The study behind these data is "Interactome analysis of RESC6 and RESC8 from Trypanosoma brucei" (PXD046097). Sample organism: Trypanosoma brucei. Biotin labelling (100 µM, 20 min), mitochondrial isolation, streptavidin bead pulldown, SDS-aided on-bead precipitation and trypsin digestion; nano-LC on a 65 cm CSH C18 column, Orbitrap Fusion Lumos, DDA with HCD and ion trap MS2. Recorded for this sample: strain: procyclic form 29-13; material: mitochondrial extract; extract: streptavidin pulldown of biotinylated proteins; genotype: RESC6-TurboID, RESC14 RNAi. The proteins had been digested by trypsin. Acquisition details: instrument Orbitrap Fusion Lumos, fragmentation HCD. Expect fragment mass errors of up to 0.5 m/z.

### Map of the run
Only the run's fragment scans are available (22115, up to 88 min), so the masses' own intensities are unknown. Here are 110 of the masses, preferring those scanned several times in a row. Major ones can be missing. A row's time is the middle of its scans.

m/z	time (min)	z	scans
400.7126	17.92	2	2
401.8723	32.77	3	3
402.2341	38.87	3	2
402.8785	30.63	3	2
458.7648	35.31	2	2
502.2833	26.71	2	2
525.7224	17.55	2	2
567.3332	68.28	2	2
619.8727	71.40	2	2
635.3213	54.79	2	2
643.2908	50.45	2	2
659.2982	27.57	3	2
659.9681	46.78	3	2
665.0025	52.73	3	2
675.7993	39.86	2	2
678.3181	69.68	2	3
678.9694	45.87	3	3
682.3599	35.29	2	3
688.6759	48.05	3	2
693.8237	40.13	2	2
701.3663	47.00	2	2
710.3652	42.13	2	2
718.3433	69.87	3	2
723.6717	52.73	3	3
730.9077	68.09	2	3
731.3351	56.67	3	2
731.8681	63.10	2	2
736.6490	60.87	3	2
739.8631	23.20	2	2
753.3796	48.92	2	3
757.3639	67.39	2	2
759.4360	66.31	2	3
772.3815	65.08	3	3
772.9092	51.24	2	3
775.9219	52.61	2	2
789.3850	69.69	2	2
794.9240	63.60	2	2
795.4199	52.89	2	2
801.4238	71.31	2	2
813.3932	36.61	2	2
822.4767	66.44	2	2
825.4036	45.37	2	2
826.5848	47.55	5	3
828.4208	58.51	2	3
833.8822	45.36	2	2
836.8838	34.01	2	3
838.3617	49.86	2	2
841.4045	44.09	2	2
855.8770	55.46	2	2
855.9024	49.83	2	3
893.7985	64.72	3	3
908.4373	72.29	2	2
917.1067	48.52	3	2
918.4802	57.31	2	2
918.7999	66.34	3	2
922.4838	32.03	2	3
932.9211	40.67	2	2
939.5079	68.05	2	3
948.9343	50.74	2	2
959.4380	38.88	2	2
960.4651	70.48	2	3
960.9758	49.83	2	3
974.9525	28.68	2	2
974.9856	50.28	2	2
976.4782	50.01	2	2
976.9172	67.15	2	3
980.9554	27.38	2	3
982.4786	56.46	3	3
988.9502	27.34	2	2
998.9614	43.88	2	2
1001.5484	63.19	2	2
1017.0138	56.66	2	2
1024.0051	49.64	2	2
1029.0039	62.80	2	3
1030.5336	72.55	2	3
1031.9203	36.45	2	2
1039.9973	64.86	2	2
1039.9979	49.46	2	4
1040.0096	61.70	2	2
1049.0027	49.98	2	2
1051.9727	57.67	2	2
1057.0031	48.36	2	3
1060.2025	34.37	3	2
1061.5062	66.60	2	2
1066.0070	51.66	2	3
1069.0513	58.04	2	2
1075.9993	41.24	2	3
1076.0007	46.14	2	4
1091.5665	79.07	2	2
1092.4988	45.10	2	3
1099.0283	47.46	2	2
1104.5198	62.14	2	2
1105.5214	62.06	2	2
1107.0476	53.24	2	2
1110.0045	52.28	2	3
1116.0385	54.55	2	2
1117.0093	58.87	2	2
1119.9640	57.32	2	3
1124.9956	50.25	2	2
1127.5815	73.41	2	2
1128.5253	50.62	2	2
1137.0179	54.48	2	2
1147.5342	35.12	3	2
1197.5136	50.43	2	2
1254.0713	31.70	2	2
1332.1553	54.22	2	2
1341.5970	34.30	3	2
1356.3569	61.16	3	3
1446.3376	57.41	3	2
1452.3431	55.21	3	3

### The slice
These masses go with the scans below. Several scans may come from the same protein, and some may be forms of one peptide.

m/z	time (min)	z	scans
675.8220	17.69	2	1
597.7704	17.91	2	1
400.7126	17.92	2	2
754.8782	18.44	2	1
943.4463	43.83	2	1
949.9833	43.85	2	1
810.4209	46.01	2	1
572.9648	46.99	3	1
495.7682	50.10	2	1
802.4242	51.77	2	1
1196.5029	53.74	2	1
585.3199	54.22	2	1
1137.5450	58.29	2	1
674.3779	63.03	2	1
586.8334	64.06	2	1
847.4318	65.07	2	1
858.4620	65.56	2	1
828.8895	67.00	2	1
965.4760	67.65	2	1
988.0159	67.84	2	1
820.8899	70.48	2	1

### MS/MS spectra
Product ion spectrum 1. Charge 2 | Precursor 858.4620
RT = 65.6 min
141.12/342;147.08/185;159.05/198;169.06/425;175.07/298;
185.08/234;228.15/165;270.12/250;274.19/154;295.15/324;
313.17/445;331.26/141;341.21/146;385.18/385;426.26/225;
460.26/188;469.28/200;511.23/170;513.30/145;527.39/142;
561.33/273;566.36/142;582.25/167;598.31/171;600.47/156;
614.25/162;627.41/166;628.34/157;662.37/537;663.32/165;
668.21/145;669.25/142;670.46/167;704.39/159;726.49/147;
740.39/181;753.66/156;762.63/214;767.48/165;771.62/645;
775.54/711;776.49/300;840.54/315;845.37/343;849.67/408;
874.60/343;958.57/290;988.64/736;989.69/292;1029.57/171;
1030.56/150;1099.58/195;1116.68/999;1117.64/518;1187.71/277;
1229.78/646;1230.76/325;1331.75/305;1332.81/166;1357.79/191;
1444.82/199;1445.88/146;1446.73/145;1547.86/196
Identified fragments: 274.19 y2+ +VR | 460.26 y3+ +W | 561.33 y4+ +T | 662.37 y5+ +T | 775.54 y6+ +I | 874.60 y7+ +V | 988.64 y8+ +N | 1116.68 y9+ +Q | 1229.78 y10+ +L | 1357.79 y11+ +Q | 1444.82 y12+ +S | 771.62 y13++ +P | 600.47 b6+ | 1099.58 y9-NH3+ | 670.46 y11-H2O++ | 762.63 y13-H2O++ | 341.21 b4-H2O+ | 469.28 b5-H2O+ | 147.08 a2+ | 331.26 a4+ | 175.07 b2+ or y1+ | 849.67 parent-H2O++ | 159.05 immonium W | 663.32 y5+ isotope | 776.49 y6+ isotope | 989.69 y8+ isotope | 1117.64 y9+ isotope | 1230.76 y10+ isotope | 1445.88 y12+ isotope
Putative IDs:
* SSPSQLQNVITTWVR (prob. 99%)
From: Mitochondrial 3' processome subunit 2 (MPSS2, A0A120KVR5)

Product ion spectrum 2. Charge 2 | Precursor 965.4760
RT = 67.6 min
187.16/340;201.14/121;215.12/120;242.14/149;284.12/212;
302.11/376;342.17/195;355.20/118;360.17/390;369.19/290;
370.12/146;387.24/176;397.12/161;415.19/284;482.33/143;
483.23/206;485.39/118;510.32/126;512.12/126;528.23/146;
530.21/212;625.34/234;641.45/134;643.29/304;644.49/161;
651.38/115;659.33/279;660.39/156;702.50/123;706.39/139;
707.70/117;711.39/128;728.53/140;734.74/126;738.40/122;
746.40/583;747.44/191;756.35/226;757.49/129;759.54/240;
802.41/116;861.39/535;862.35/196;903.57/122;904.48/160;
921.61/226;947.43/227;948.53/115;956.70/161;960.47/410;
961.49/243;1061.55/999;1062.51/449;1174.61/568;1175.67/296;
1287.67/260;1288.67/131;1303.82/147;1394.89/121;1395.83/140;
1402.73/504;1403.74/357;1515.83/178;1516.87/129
Identified fragments: 360.17 y4+ | 659.33 y7+ +PSD | 746.40 y8+ +S | 861.39 y9+ +D | 960.47 y10+ +V | 1061.55 y11+ +T | 1174.61 y12+ +L | 1287.67 y13+ +L | 1402.73 y14+ +D | 1515.83 y15+ +I | 187.16 b2+ +EG | 302.11 b3+ +D | 415.19 b4+ +I | 528.23 b5+ +I | 643.29 b6+ +D | 756.35 b7+ +L | 342.17 y4-H2O+ | 284.12 b3-H2O+ | 397.12 b4-H2O+ | 510.32 b5-H2O+ | 625.34 b6-H2O+ | 738.40 b7-H2O+ | 387.24 a4+ | 956.70 parent-H2O++ | 660.39 y7+ isotope | 747.44 y8+ isotope | 757.49 b7+ isotope | 862.35 y9+ isotope | 961.49 y10+ isotope | 1062.51 y11+ isotope | 1175.67 y12+ isotope | 1288.67 y13+ isotope | 1403.74 y14+ isotope | 1516.87 y15+ isotope
Putative IDs:
* EGDIIDLLTVDSPSDGGAR (prob. 99%)
From: Mitochondrial 3' processome subunit 2 (MPSS2, A0A120KVR5)

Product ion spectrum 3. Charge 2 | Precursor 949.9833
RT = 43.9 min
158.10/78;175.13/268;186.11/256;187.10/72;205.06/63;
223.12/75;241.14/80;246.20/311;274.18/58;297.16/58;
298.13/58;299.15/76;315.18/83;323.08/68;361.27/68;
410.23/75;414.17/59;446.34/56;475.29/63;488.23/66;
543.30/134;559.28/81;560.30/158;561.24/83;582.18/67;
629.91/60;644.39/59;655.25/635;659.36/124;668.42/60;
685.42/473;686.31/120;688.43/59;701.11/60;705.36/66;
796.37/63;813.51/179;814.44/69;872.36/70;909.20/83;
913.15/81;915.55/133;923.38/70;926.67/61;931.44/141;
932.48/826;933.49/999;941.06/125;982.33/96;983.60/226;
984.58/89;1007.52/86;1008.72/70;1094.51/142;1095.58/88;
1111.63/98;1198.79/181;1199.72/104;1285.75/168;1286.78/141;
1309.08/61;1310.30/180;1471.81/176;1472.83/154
Identified fragments: 175.13 y1+ +R | 274.18 y2+ +V | 361.27 y3+ +S | 475.29 y4+ +N | 685.42 y6+ +PL | 813.51 y7+ +Q | 926.67 y8+ +L | 983.60 y9+ +G | 1111.63 y10+ +Q | 1198.79 y11+ +S | 1285.75 y12+ +S | 1471.81 y14+ +GE | 186.11 b2+ +AN | 299.15 b3+ +I | 668.42 y6-NH3+ | 796.37 y7-NH3+ | 410.23 b4-H2O+ | 941.06 parent-H2O++ | 686.31 y6+ isotope | 814.44 y7+ isotope | 984.58 y9+ isotope | 1199.72 y11+ isotope | 1286.78 y12+ isotope | 1472.83 y14+ isotope
Putative IDs:
* ANIEGESSQGLQPLNSVR (prob. 99%)
From: Mitochondrial 3' processome subunit 2 (MPSS2, A0A120KVR5)

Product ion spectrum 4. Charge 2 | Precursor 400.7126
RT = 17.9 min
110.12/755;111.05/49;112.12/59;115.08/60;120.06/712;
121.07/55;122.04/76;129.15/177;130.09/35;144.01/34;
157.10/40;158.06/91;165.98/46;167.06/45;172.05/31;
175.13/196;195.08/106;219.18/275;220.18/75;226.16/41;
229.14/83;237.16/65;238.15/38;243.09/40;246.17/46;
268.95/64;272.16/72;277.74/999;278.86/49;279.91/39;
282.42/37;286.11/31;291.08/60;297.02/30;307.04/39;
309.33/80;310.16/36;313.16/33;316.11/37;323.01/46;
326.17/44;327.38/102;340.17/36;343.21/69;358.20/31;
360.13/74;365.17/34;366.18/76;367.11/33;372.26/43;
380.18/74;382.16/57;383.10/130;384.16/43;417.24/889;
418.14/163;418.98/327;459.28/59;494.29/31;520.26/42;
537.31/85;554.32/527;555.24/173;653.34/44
Identified fragments: 175.13 y1+ +R | 246.17 y2+ +A | 360.13 y3+ +N | 417.24 y4+ +G | 554.32 y5+ +H | 277.74 y5++ | 653.34 y6+ +V | 327.38 y6++ | 157.10 y1-H2O+ | 158.06 y1-NH3+ | 343.21 y3-NH3+ | 366.18 b3-H2O+ | 219.18 a2+ | 229.14 b2-H2O+ or y2-NH3+ | 537.31 b5-H2O+ or y5-NH3+ | 110.12 immonium H | 418.14 y4+ isotope
Putative IDs:
* FVHGNAR (prob. 99%)
From: NADH dehydrogenase [ubiquinone] flavoprotein 1, mitochondrial (Tb05.29K2.470, Q57VW8)

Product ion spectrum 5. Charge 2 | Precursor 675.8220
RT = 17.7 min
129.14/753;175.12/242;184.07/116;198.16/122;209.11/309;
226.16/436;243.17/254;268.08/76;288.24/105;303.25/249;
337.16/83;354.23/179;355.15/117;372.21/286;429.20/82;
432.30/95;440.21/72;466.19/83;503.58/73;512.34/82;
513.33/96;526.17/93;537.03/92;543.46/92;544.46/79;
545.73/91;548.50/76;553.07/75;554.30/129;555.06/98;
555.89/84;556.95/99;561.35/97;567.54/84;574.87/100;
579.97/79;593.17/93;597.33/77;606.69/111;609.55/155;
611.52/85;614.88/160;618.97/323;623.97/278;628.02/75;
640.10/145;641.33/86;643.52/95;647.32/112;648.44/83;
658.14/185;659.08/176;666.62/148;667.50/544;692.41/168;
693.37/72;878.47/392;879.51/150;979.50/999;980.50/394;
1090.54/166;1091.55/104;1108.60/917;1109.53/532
Identified fragments: 175.12 y1+ +R | 303.25 y2+ +K | 432.30 y3+ +E | 561.35 y4+ +E | 692.41 y5+ +M | 878.47 y7+ +GE | 979.50 y8+ +T | 1108.60 y9+ +E | 618.97 y10++ +K | 243.17 b2+ +NK | 372.21 b3+ +E | 1090.54 y9-H2O+ | 226.16 b2-NH3+ | 354.23 b3-H2O+ | 512.34 b5-H2O+ | 513.33 b5-NH3+ | 579.97 b10-H2O++ | 693.37 y5+ isotope | 879.51 y7+ isotope | 980.50 y8+ isotope | 1109.53 y9+ isotope
Putative IDs:
* NKETGEMEEKR (prob. 99%)
From: KOW domain-containing protein (Tb03.30P12.320, Q57ZE0)

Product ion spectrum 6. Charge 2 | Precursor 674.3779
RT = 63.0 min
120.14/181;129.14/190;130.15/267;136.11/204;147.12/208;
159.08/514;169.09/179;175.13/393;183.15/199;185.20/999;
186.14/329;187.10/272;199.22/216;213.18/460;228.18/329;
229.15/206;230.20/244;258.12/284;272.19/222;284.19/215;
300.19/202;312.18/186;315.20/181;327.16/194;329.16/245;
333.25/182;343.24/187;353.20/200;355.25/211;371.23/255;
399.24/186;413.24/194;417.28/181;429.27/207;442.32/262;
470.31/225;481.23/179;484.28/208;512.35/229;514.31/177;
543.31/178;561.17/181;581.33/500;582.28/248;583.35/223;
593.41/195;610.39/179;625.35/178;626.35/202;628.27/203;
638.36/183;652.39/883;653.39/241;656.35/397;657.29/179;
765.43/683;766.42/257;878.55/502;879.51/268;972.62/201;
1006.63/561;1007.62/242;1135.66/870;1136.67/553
Identified fragments: 175.13 y1+ +R | 581.33 y5+ | 652.39 y6+ +A | 765.43 y7+ +I | 878.55 y8+ +L | 1006.63 y10+ +GA | 1135.66 y11+ +E | 213.18 b2+ +LV | 399.24 b4+ +EG | 470.31 b5+ +A | 185.20 a2+ | 371.23 a4+ | 442.32 a5+ | 120.14 immonium F | 582.28 y5+ isotope | 653.39 y6+ isotope | 766.42 y7+ isotope | 879.51 y8+ isotope | 1007.62 y10+ isotope | 1136.67 y11+ isotope
Putative IDs:
* LVEGALIAGFAMR (prob. 99%)
From: NADH dehydrogenase [ubiquinone] flavoprotein 1, mitochondrial (Tb05.29K2.470, Q57VW8)

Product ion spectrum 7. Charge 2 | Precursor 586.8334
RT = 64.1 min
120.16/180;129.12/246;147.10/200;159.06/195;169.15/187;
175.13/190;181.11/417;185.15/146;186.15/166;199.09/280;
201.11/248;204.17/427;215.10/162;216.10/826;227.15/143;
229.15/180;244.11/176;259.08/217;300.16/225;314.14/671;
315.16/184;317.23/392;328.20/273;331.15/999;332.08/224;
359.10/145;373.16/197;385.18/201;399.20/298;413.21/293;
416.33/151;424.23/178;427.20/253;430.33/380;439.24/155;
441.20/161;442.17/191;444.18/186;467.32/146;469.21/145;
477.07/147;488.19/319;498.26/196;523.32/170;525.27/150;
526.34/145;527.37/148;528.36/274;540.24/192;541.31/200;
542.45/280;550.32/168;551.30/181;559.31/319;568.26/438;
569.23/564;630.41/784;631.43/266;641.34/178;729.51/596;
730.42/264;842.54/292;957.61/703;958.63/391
Identified fragments: 147.10 y1+ +K | 204.17 y2+ +G | 317.23 y3+ +L | 430.33 y4+ +L | 559.31 y5+ +E | 630.41 y6+ +A | 729.51 y7+ +V | 842.54 y8+ +L | 957.61 y9+ +D | 216.10 b2+ +SQ | 331.15 b3+ +D | 444.18 b4+ +L | 129.12 y1-H2O+ | 186.15 y2-H2O+ | 541.31 y5-H2O+ | 199.09 b2-NH3+ | 314.14 b3-NH3+ | 427.20 b4-NH3+ | 525.27 b5-H2O+ | 416.33 a4+ | 631.43 y6+ isotope | 730.42 y7+ isotope | 958.63 y9+ isotope
Putative IDs:
* SQDLVAELLGK (prob. 99%)
From: Mitochondrial 3' processome subunit 2 (MPSS2, A0A120KVR5)

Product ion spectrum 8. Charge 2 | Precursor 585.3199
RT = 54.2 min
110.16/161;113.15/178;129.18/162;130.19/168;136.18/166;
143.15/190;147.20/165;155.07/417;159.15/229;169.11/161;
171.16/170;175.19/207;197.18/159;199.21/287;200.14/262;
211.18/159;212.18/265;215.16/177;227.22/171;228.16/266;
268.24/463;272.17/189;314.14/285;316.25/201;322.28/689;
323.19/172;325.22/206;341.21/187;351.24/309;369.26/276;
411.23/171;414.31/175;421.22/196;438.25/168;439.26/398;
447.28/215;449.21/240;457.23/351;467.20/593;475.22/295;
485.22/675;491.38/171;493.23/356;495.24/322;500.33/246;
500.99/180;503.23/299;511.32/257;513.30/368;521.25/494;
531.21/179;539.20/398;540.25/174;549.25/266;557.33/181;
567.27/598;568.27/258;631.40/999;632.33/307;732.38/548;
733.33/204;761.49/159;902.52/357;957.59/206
Identified fragments: 175.19 y1+ +R | 322.28 y2+ +F | 631.40 y5+ +PPD | 316.25 y5++ | 732.38 y6+ +T | 902.52 y8+ +GL | 500.33 y9++ +P | 171.16 b2+ +GL | 268.24 b3+ +P | 325.22 b4+ +G | 438.25 b5+ +L | 143.15 a2+ | 632.33 y5+ isotope | 733.33 y6+ isotope
Putative IDs:
* GLPGLTPPDFR (prob. 99%)
From: 2-methoxy-6-polyprenyl-1,4-benzoquinol methylase, mitochondrial (Tb11.01.2280, Q383M8)

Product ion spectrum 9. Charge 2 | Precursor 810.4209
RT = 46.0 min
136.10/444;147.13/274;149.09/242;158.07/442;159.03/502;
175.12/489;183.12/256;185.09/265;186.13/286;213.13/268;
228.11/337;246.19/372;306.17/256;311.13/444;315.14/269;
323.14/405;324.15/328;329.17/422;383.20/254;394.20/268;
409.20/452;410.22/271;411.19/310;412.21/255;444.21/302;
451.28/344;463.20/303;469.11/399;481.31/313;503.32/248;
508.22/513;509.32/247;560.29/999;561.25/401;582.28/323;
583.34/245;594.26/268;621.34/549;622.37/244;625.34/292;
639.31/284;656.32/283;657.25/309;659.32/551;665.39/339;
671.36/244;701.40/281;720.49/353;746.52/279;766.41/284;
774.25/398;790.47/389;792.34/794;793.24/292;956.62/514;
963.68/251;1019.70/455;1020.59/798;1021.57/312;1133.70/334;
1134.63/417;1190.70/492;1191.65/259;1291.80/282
Identified fragments: 147.13 y1+ +K | 409.20 y3+ +M(ox)D | 508.22 y4+ +V | 621.34 y5+ +I | 720.49 y6+ +V | 963.68 y9+ +TAA | 1020.59 y10+ +G | 1133.70 y11+ +L | 1190.70 y12+ +G | 1291.80 y13+ +T | 329.17 b3+ +EAQ | 657.25 b7+ | 701.40 y14-H2O++ | 183.12 b2-H2O+ | 311.13 b3-H2O+ | 582.28 b6-H2O+ | 639.31 b7-H2O+ | 622.37 y5+ isotope | 1021.57 y10+ isotope | 1191.65 y12+ isotope
Putative IDs:
* EAQTGLGTAAVIVM(ox)DK (prob. 99%)
From: NADH dehydrogenase [ubiquinone] flavoprotein 1, mitochondrial (Tb05.29K2.470, Q57VW8)

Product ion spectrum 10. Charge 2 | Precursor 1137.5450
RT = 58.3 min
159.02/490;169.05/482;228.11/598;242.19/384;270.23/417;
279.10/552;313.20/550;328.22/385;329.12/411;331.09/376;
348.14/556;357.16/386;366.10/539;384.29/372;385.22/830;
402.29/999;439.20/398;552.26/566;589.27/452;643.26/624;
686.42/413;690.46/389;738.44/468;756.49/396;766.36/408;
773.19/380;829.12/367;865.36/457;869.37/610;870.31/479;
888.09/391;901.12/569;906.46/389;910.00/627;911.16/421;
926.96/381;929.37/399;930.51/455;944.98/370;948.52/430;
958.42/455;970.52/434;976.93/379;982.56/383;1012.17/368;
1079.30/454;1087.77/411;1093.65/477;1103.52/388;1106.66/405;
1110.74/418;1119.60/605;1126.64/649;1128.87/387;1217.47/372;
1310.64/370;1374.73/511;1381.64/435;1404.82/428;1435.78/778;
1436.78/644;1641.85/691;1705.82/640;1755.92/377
Identified fragments: 869.37 y7+ | 970.52 y8+ +T | 1126.64 y10+ +GV | 1374.73 y12+ +TF | 1705.82 y15+ +PYA | 242.19 b2+ +IQ | 313.20 b3+ +A | 384.29 b4+ +A | 1128.87 parent-H2O++
Putative IDs:
* IQAAANPYATFGVTPFSDM(ox)TR (prob. 99%)
From: Cysteine proteinase (P14658)

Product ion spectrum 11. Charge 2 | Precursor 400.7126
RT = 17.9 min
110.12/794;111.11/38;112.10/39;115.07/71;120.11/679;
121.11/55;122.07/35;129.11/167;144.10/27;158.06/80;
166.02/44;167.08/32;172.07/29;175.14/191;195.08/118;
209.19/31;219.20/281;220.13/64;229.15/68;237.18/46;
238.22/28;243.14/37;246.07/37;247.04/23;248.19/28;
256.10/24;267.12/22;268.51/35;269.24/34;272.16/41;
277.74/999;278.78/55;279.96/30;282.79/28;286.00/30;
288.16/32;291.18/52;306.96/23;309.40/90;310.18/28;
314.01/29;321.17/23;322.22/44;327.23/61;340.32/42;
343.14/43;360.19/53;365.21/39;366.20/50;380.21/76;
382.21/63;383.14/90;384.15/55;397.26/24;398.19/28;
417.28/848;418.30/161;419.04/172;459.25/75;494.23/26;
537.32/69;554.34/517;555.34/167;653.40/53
Same precursor as scan 4 and at about the same time. The peaks in common include that scan's y1+, y3+, y4+, y5+, y5++ and y6+.
Identified fragments: 175.14 y1+ +R | 360.19 y3+ +NA | 417.28 y4+ +G | 554.34 y5+ +H | 277.74 y5++ | 653.40 y6+ +V | 555.34 b5+ | 158.06 y1-NH3+ | 366.20 b3-H2O+ | 219.20 a2+ | 110.12 immonium H | 418.30 y4+ isotope
Putative IDs:
* FVHGNAR (prob. 99%)
From: NADH dehydrogenase [ubiquinone] flavoprotein 1, mitochondrial (Tb05.29K2.470, Q57VW8)

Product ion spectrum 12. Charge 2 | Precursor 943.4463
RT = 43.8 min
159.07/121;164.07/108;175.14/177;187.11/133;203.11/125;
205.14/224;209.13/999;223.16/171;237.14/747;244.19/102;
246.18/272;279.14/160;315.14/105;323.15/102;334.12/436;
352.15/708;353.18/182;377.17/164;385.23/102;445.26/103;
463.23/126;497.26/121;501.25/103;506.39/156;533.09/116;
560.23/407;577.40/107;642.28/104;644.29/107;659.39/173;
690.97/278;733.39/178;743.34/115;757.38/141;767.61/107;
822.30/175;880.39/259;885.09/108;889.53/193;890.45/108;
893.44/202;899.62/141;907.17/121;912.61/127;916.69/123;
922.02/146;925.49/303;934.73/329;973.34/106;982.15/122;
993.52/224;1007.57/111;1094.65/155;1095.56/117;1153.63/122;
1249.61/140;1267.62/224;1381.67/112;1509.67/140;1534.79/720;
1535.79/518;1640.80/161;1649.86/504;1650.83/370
Identified fragments: 246.18 y2+ +VK | 377.17 y3+ +M | 506.39 y4+ +E | 893.44 y7+ +C(cam)NI | 1249.61 y10+ +NEI | 1534.79 y13+ +PST | 1649.86 y14+ +D | 237.14 b2+ +HV | 352.15 b3+ +D | 880.39 b8+ | 993.52 b9+ +I | 497.26 b9++ | 1153.63 b10+ +C(cam) | 577.40 b10++ | 1267.62 b11+ +N | 690.97 b12++ +I | 1509.67 b13+ +E | 1640.80 b14+ +M | 334.12 b3-H2O+ | 209.13 a2+ | 733.39 y6+ or b7-H2O+ | 934.73 parent-H2O++ | 353.18 b3+ isotope | 1535.79 y13+ isotope | 1650.83 y14+ isotope
Putative IDs:
* HVDPSTNEIC(cam)NIEMVK (prob. 99%)
From: KOW domain-containing protein (Tb03.30P12.320, Q57ZE0)

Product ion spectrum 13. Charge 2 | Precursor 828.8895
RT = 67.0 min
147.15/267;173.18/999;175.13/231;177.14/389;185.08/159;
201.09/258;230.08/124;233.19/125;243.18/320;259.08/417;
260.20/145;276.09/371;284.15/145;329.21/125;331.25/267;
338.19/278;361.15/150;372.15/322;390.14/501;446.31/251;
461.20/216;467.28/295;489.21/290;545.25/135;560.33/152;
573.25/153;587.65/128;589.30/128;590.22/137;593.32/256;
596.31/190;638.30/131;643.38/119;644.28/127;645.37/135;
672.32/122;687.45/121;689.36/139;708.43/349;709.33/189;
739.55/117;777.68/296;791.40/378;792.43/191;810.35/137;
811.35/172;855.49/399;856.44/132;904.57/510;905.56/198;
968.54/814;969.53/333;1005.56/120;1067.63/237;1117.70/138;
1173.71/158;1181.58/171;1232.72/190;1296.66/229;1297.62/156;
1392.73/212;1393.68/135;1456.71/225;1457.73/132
Identified fragments: 147.15 y1+ +K | 260.20 y2+ +L | 331.25 y3+ +A | 446.31 y4+ +D | 593.32 y5+ +F | 708.43 y6+ +D | 855.49 y7+ +M(ox) | 968.54 y8+ +L | 1067.63 y9+ +V | 1181.58 y10+ +N | 1296.66 y11+ +D | 1456.71 y12+ +C(cam) | 201.09 b2+ +SI | 361.15 b3+ +C(cam) | 590.22 b5+ +DN | 689.36 b6+ +V | 243.18 y2-NH3+ | 573.25 b5-NH3+ | 672.32 b6-NH3+ | 173.18 a2+ | 709.33 y6+ isotope | 856.44 y7+ isotope | 969.53 y8+ isotope | 1297.62 y11+ isotope | 1457.73 y12+ isotope
Putative IDs:
* SIC(cam)DNVLM(ox)DFDALK (prob. 99%)
From: NADH dehydrogenase [ubiquinone] flavoprotein 1, mitochondrial (Tb05.29K2.470, Q57VW8)

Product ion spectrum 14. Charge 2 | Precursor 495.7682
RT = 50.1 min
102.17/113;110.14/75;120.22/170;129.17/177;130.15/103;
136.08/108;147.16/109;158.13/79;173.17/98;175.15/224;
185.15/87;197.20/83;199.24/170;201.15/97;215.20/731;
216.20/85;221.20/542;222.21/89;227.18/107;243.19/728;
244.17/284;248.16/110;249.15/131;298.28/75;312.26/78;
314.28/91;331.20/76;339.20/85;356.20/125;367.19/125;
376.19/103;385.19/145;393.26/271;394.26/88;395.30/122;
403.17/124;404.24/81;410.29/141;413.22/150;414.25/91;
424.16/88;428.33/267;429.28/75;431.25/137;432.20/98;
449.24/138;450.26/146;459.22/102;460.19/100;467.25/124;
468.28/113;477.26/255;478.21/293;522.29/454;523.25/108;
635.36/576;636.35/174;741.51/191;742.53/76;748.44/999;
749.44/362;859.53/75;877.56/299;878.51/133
Identified fragments: 175.15 y1+ +R | 393.26 y3+ +SM | 522.29 y4+ +E | 635.36 y5+ +L | 748.44 y6+ +L | 877.56 y7+ +E | 243.19 b2+ +LE | 356.20 b3+ +L | 158.13 y1-NH3+ | 376.19 y3-NH3+ | 859.53 y7-H2O+ | 215.20 a2+ | 394.26 y3+ isotope | 523.25 y4+ isotope | 636.35 y5+ isotope | 749.44 y6+ isotope | 878.51 y7+ isotope
Putative IDs:
* LELLESMR (prob. 99%)
From: KOW domain-containing protein (Tb03.30P12.320, Q57ZE0)

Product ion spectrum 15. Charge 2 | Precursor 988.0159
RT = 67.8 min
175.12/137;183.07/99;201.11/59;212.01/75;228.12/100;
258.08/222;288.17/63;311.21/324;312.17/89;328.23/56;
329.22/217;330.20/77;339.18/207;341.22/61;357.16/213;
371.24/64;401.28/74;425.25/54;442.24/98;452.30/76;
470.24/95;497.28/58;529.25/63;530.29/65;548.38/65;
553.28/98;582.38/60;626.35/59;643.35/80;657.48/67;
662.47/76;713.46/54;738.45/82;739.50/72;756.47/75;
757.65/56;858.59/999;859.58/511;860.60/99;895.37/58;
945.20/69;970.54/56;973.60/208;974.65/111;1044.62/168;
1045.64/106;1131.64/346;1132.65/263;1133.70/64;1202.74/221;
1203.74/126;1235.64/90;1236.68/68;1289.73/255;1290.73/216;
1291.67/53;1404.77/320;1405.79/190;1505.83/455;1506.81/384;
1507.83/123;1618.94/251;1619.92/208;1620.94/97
Identified fragments: 175.12 y1+ +R | 288.17 y2+ +L | 401.28 y3+ +I | 548.38 y4+ +F | 662.47 y5+ +N | 858.59 y7+ +PV | 973.60 y8+ +D | 1044.62 y9+ +A | 1131.64 y10+ +S | 1202.74 y11+ +A | 1289.73 y12+ +S | 1404.77 y13+ +D | 1505.83 y14+ +T | 1618.94 y15+ +L | 201.11 b2+ +EA | 258.08 b3+ +G | 357.16 b4+ +V | 470.24 b5+ +L | 530.29 y4-H2O+ | 183.07 b2-H2O+ | 339.18 b4-H2O+ | 452.30 b5-H2O+ | 553.28 b6-H2O+ | 756.47 b8-NH3+ | 329.22 a4+ | 442.24 a5+ | 859.58 y7+ isotope | 974.65 y8+ isotope | 1045.64 y9+ isotope | 1132.65 y10+ isotope | 1203.74 y11+ isotope | 1290.73 y12+ isotope | 1405.79 y13+ isotope | 1506.81 y14+ isotope | 1619.92 y15+ isotope
Putative IDs:
* EAGVLTDSASADPVNFILR (prob. 99%)
From: Lipoate-protein ligase, putative (Tb08.12O16.190, Q57YG7)

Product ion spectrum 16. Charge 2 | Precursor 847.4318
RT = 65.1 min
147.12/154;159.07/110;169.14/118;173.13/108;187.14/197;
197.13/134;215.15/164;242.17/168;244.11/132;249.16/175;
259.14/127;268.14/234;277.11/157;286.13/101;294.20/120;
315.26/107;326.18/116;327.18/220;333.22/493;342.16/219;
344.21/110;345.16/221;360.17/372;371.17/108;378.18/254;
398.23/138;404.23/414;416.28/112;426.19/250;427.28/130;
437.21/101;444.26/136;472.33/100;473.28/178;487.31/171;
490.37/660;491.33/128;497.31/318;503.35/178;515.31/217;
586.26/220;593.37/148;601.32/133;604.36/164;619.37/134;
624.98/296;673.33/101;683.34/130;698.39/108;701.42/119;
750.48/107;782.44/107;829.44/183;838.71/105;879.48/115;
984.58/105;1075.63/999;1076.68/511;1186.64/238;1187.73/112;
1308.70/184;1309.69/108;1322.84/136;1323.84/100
Identified fragments: 147.12 y1+ +K | 294.20 y2+ +F | 490.37 y4+ +PV | 750.48 y6+ +ME | 879.48 y7+ +E | 1075.63 y9+ +PV | 277.11 b2+ +EF | 378.18 b3+ +T | 472.33 y4-H2O+ | 259.14 b2-H2O+ | 360.17 b3-H2O+ | 698.39 b6-H2O+ | 249.16 a2+ | 473.28 b4-H2O+ or y4-NH3+ | 601.32 b5-H2O+ or y5-H2O+ | 619.37 b5+ or y5+ | 1186.64 b10-H2O+ or y10-NH3+ | 838.71 parent-H2O++ | 1076.68 y9+ isotope
Putative IDs:
* EFTLQPVEMEPVFK (prob. 99%)
From: Uncharacterized protein (Tb11.01.1560, Q383U9)

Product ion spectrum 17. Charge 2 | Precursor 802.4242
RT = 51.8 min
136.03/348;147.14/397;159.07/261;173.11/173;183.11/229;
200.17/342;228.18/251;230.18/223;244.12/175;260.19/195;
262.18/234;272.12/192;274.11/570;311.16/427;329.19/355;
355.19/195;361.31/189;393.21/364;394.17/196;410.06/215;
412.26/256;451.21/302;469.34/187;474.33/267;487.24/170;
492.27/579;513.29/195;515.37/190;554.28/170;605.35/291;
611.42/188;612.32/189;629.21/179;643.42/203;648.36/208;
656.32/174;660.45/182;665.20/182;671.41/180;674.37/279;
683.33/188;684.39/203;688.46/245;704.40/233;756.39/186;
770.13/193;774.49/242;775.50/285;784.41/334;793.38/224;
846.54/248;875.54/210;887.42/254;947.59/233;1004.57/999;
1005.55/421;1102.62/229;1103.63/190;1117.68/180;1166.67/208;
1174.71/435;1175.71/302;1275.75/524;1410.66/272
Relative to scan 9, the neutral mass is about 15.99 Da lighter. Recurring here: scan 9's b3+ and y1+. Shifted by that mass: that scan's y3+ to 393.21, y4+ to 492.27, y5+ to 605.35, y6+ to 704.40, y9+ to 947.59.
Identified fragments: 147.14 y1+ +K | 262.18 y2+ +D | 393.21 y3+ +M | 492.27 y4+ +V | 605.35 y5+ +I | 704.40 y6+ +V | 775.50 y7+ +A | 846.54 y8+ +A | 947.59 y9+ +T | 1004.57 y10+ +G | 1117.68 y11+ +L | 1174.71 y12+ +G | 1275.75 y13+ +T | 329.19 b3+ +EAQ | 487.24 b5+ +TG | 244.12 y2-H2O+ | 183.11 b2-H2O+ | 311.16 b3-H2O+ | 412.26 b4-H2O+ | 469.34 b5-H2O+ | 173.11 a2+ | 474.33 y9++ or y4-H2O+ | 793.38 parent-H2O++ | 1005.55 y10+ isotope | 1175.71 y12+ isotope
Putative IDs:
* EAQTGLGTAAVIVMDK (prob. 99%)
From: NADH dehydrogenase [ubiquinone] flavoprotein 1, mitochondrial (Tb05.29K2.470, Q57VW8)

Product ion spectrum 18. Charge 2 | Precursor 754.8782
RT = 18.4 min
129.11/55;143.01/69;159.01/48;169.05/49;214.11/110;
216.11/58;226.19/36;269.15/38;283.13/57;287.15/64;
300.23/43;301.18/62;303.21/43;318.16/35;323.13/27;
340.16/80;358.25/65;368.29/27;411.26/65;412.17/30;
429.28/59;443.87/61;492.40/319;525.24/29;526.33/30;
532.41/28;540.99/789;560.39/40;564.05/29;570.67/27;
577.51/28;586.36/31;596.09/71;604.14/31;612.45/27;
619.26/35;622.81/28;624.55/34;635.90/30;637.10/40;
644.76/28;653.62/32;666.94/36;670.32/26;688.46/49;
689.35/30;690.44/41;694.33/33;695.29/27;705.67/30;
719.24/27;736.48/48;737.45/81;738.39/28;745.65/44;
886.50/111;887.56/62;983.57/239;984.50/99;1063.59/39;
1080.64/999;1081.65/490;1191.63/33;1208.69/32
Identified fragments: 303.21 y2+ +QR | 560.39 y4+ +QE | 688.46 y5+ +Q | 886.50 y7+ +PT | 443.87 y7++ | 983.57 y8+ +P | 492.40 y8++ | 1080.64 y9+ +P | 540.99 y9++ | 1208.69 y10+ +Q | 214.11 b3+ +AAA | 301.18 b4+ +S | 429.28 b5+ +Q | 526.33 b6+ +P | 670.32 y5-H2O+ | 1063.59 y9-NH3+ | 1191.63 y10-NH3+ | 283.13 b4-H2O+ | 411.26 b5-H2O+ | 887.56 y7+ isotope | 984.50 y8+ isotope | 1081.65 y9+ isotope
Putative IDs:
* AAASQPPPTQQEQR (prob. 99%)
From: NADH dehydrogenase [ubiquinone] flavoprotein 1, mitochondrial (Tb05.29K2.470, Q57VW8)

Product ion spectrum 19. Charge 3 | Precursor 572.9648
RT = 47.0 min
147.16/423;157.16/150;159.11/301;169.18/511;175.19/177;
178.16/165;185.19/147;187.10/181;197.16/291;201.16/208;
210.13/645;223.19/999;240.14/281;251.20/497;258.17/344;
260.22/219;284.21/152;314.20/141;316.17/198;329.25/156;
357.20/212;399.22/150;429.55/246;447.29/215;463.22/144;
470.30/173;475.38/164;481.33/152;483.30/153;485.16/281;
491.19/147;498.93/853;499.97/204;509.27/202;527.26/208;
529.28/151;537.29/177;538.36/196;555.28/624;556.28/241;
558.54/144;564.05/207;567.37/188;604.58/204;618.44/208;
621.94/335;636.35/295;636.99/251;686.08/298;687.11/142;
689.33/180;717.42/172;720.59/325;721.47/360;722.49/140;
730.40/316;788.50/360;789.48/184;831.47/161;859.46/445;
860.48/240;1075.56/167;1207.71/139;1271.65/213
Identified fragments: 147.16 y1+ +K | 260.22 y2+ +L | 475.38 y4+ +QS | 721.47 y6+ +FV | 483.30 y12+++ | 399.22 b3+ +RLE | 470.30 b4+ +A | 730.40 b6+ +ME | 859.46 b7+ +E | 498.93 b8++ +H | 621.94 b10++ +FV | 686.08 b11++ +Q | 329.25 y3-H2O+ | 720.59 b12-H2O++ | 722.49 y6+ isotope | 860.48 b7+ isotope
Putative IDs:
* RLEAMEEHFVQSLK (prob. 99%)
From: KOW domain-containing protein (Tb03.30P12.320, Q57ZE0)

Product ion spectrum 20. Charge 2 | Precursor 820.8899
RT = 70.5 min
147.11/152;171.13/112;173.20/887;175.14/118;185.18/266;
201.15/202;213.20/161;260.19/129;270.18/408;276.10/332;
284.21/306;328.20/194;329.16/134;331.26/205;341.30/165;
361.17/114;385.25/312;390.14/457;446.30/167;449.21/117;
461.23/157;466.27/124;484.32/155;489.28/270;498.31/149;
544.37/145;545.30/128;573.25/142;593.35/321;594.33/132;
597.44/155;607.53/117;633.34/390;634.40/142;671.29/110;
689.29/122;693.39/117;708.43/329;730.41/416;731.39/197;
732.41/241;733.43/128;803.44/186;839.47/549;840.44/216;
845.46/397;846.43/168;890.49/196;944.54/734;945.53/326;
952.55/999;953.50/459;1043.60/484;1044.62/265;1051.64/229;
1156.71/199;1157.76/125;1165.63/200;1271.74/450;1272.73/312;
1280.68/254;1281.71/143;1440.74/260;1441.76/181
Against scan 13, the neutral mass is about 16.00 Da lighter. The peaks in common include scan 13's b3+, b6+, y1+, y2+, y3+, y4+, y5+ and y6+. Shifted by that mass: scan 13's y7+ to 839.47, y8+ to 952.55, y9+ to 1051.64, y10+ to 1165.63, y11+ to 1280.68.
Identified fragments: 147.11 y1+ +K | 260.19 y2+ +L | 331.26 y3+ +A | 446.30 y4+ +D | 593.35 y5+ +F | 708.43 y6+ +D | 839.47 y7+ +M | 952.55 y8+ +L | 1051.64 y9+ +V | 1165.63 y10+ +N | 1280.68 y11+ +D | 1440.74 y12+ +C(cam) | 201.15 b2+ +SI | 361.17 b3+ +C(cam) | 689.29 b6+ +DNV | 573.25 b5-NH3+ | 671.29 b6-H2O+ | 173.20 a2+ | 594.33 y5+ isotope | 840.44 y7+ isotope | 953.50 y8+ isotope | 1281.71 y11+ isotope | 1441.76 y12+ isotope
Putative IDs:
* SIC(cam)DNVLMDFDALK (prob. 99%)
From: NADH dehydrogenase [ubiquinone] flavoprotein 1, mitochondrial (Tb05.29K2.470, Q57VW8)

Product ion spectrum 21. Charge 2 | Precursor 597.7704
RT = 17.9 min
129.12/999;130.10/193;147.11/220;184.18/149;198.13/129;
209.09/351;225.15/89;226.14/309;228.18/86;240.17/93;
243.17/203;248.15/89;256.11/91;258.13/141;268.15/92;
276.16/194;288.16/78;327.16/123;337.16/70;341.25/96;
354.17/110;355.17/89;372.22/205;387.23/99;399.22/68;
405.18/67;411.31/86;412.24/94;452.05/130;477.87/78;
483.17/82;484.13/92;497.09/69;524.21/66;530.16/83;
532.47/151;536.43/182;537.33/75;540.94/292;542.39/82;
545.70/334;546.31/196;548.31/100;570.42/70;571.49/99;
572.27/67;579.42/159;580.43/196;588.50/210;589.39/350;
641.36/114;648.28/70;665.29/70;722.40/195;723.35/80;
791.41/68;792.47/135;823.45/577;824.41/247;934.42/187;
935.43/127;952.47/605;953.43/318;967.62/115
Compared with scan 5, the neutral mass is about 156.10 Da lighter. The peaks in common include scan 5's b2+ and b3+. Moved by the same mass: that scan's y2+ to 147.11 (y1+ here), y3+ to 276.16 (y2+ here), y4+ to 405.18 (y3+ here), y5+ to 536.43 (y4+ here), y7+ to 722.40 (y6+ here).
Identified fragments: 147.11 y1+ +K | 276.16 y2+ +E | 405.18 y3+ +E | 536.43 y4+ +M | 665.29 y5+ +E | 722.40 y6+ +G | 823.45 y7+ +T | 412.24 y7++ | 952.47 y8+ +E | 540.94 y9++ +K | 243.17 b2+ +NK | 372.22 b3+ +E | 530.16 b5+ +TG | 129.12 y1-H2O+ | 387.23 y3-H2O+ | 648.28 y5-NH3+ | 934.42 y8-H2O+ | 225.15 b2-H2O+ | 226.14 b2-NH3+ | 354.17 b3-H2O+ | 641.36 b6-H2O+ | 537.33 y4+ isotope | 723.35 y6+ isotope | 824.41 y7+ isotope | 953.43 y8+ isotope
Putative IDs:
* NKETGEMEEK (prob. 99%)
From: KOW domain-containing protein (Tb03.30P12.320, Q57ZE0)

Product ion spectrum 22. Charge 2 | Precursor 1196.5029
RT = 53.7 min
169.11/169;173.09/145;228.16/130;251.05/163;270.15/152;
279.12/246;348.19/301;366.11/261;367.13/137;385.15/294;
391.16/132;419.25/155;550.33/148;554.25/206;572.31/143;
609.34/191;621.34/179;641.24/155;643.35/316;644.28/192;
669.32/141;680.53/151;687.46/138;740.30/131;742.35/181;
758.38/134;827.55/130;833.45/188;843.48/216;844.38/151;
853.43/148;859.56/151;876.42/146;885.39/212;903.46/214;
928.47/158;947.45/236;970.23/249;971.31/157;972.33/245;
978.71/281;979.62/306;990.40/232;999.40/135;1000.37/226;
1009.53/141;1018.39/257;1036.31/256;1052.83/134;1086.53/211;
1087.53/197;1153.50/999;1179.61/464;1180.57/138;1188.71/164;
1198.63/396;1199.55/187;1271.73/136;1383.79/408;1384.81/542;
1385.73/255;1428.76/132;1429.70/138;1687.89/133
Identified fragments: no assignments
Putative IDs: no reliable match

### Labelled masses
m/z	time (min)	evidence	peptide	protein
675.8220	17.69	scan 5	NKETGEMEEKR	Tb03.30P12.320
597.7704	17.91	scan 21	NKETGEMEEK	Tb03.30P12.320
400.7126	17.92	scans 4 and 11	FVHGNAR	Tb05.29K2.470
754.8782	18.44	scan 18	AAASQPPPTQQEQR	Tb05.29K2.470
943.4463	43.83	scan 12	HVDPSTNEIC(cam)NIEMVK	Tb03.30P12.320
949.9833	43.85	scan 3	ANIEGESSQGLQPLNSVR	MPSS2
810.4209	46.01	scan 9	EAQTGLGTAAVIVM(ox)DK	Tb05.29K2.470
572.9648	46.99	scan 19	RLEAMEEHFVQSLK	Tb03.30P12.320
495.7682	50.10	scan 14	LELLESMR	Tb03.30P12.320
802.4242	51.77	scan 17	EAQTGLGTAAVIVMDK	Tb05.29K2.470
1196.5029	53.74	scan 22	unassigned	-
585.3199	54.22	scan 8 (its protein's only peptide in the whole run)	GLPGLTPPDFR	2-methoxy-6-polyprenyl-1,4-benzoquinol methylase, mitochondrial (Q383M8) (rests on one peptide)
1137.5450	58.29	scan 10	IQAAANPYATFGVTPFSDM(ox)TR	Cysteine proteinase (P14658)
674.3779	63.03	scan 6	LVEGALIAGFAMR	Tb05.29K2.470
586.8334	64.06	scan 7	SQDLVAELLGK	MPSS2
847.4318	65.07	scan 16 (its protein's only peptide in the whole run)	EFTLQPVEMEPVFK	Uncharacterized protein (Q383U9) (rests on one peptide)
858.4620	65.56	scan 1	SSPSQLQNVITTWVR	MPSS2
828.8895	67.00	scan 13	SIC(cam)DNVLM(ox)DFDALK	Tb05.29K2.470
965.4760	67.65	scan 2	EGDIIDLLTVDSPSDGGAR	MPSS2
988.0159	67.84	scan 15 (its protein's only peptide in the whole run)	EAGVLTDSASADPVNFILR	Tb08.12O16.190 (rests on one peptide)
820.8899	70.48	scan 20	SIC(cam)DNVLMDFDALK	Tb05.29K2.470

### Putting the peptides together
- Scans 1, 2, 3 and 7: 4 peptides of Mitochondrial 3' processome subunit 2 (MPSS2, A0A120KVR5). These scans cover residues 299-317, 703-717, 1030-1040 and 1243-1260 of its 1642 residues.
- Scans 4, 6, 9, 11, 13, 17, 18 and 20: 5 peptides of NADH dehydrogenase [ubiquinone] flavoprotein 1, mitochondrial (Tb05.29K2.470, Q57VW8). These scans cover residues 17-30, 139-151, 331-360 and 400-406 of its 496 residues.
- Scans 5, 12, 14, 19 and 21: 5 peptides of KOW domain-containing protein (Tb03.30P12.320, Q57ZE0). These scans cover residues 90-97, 211-226, 229-239 and 289-302 of its 412 residues.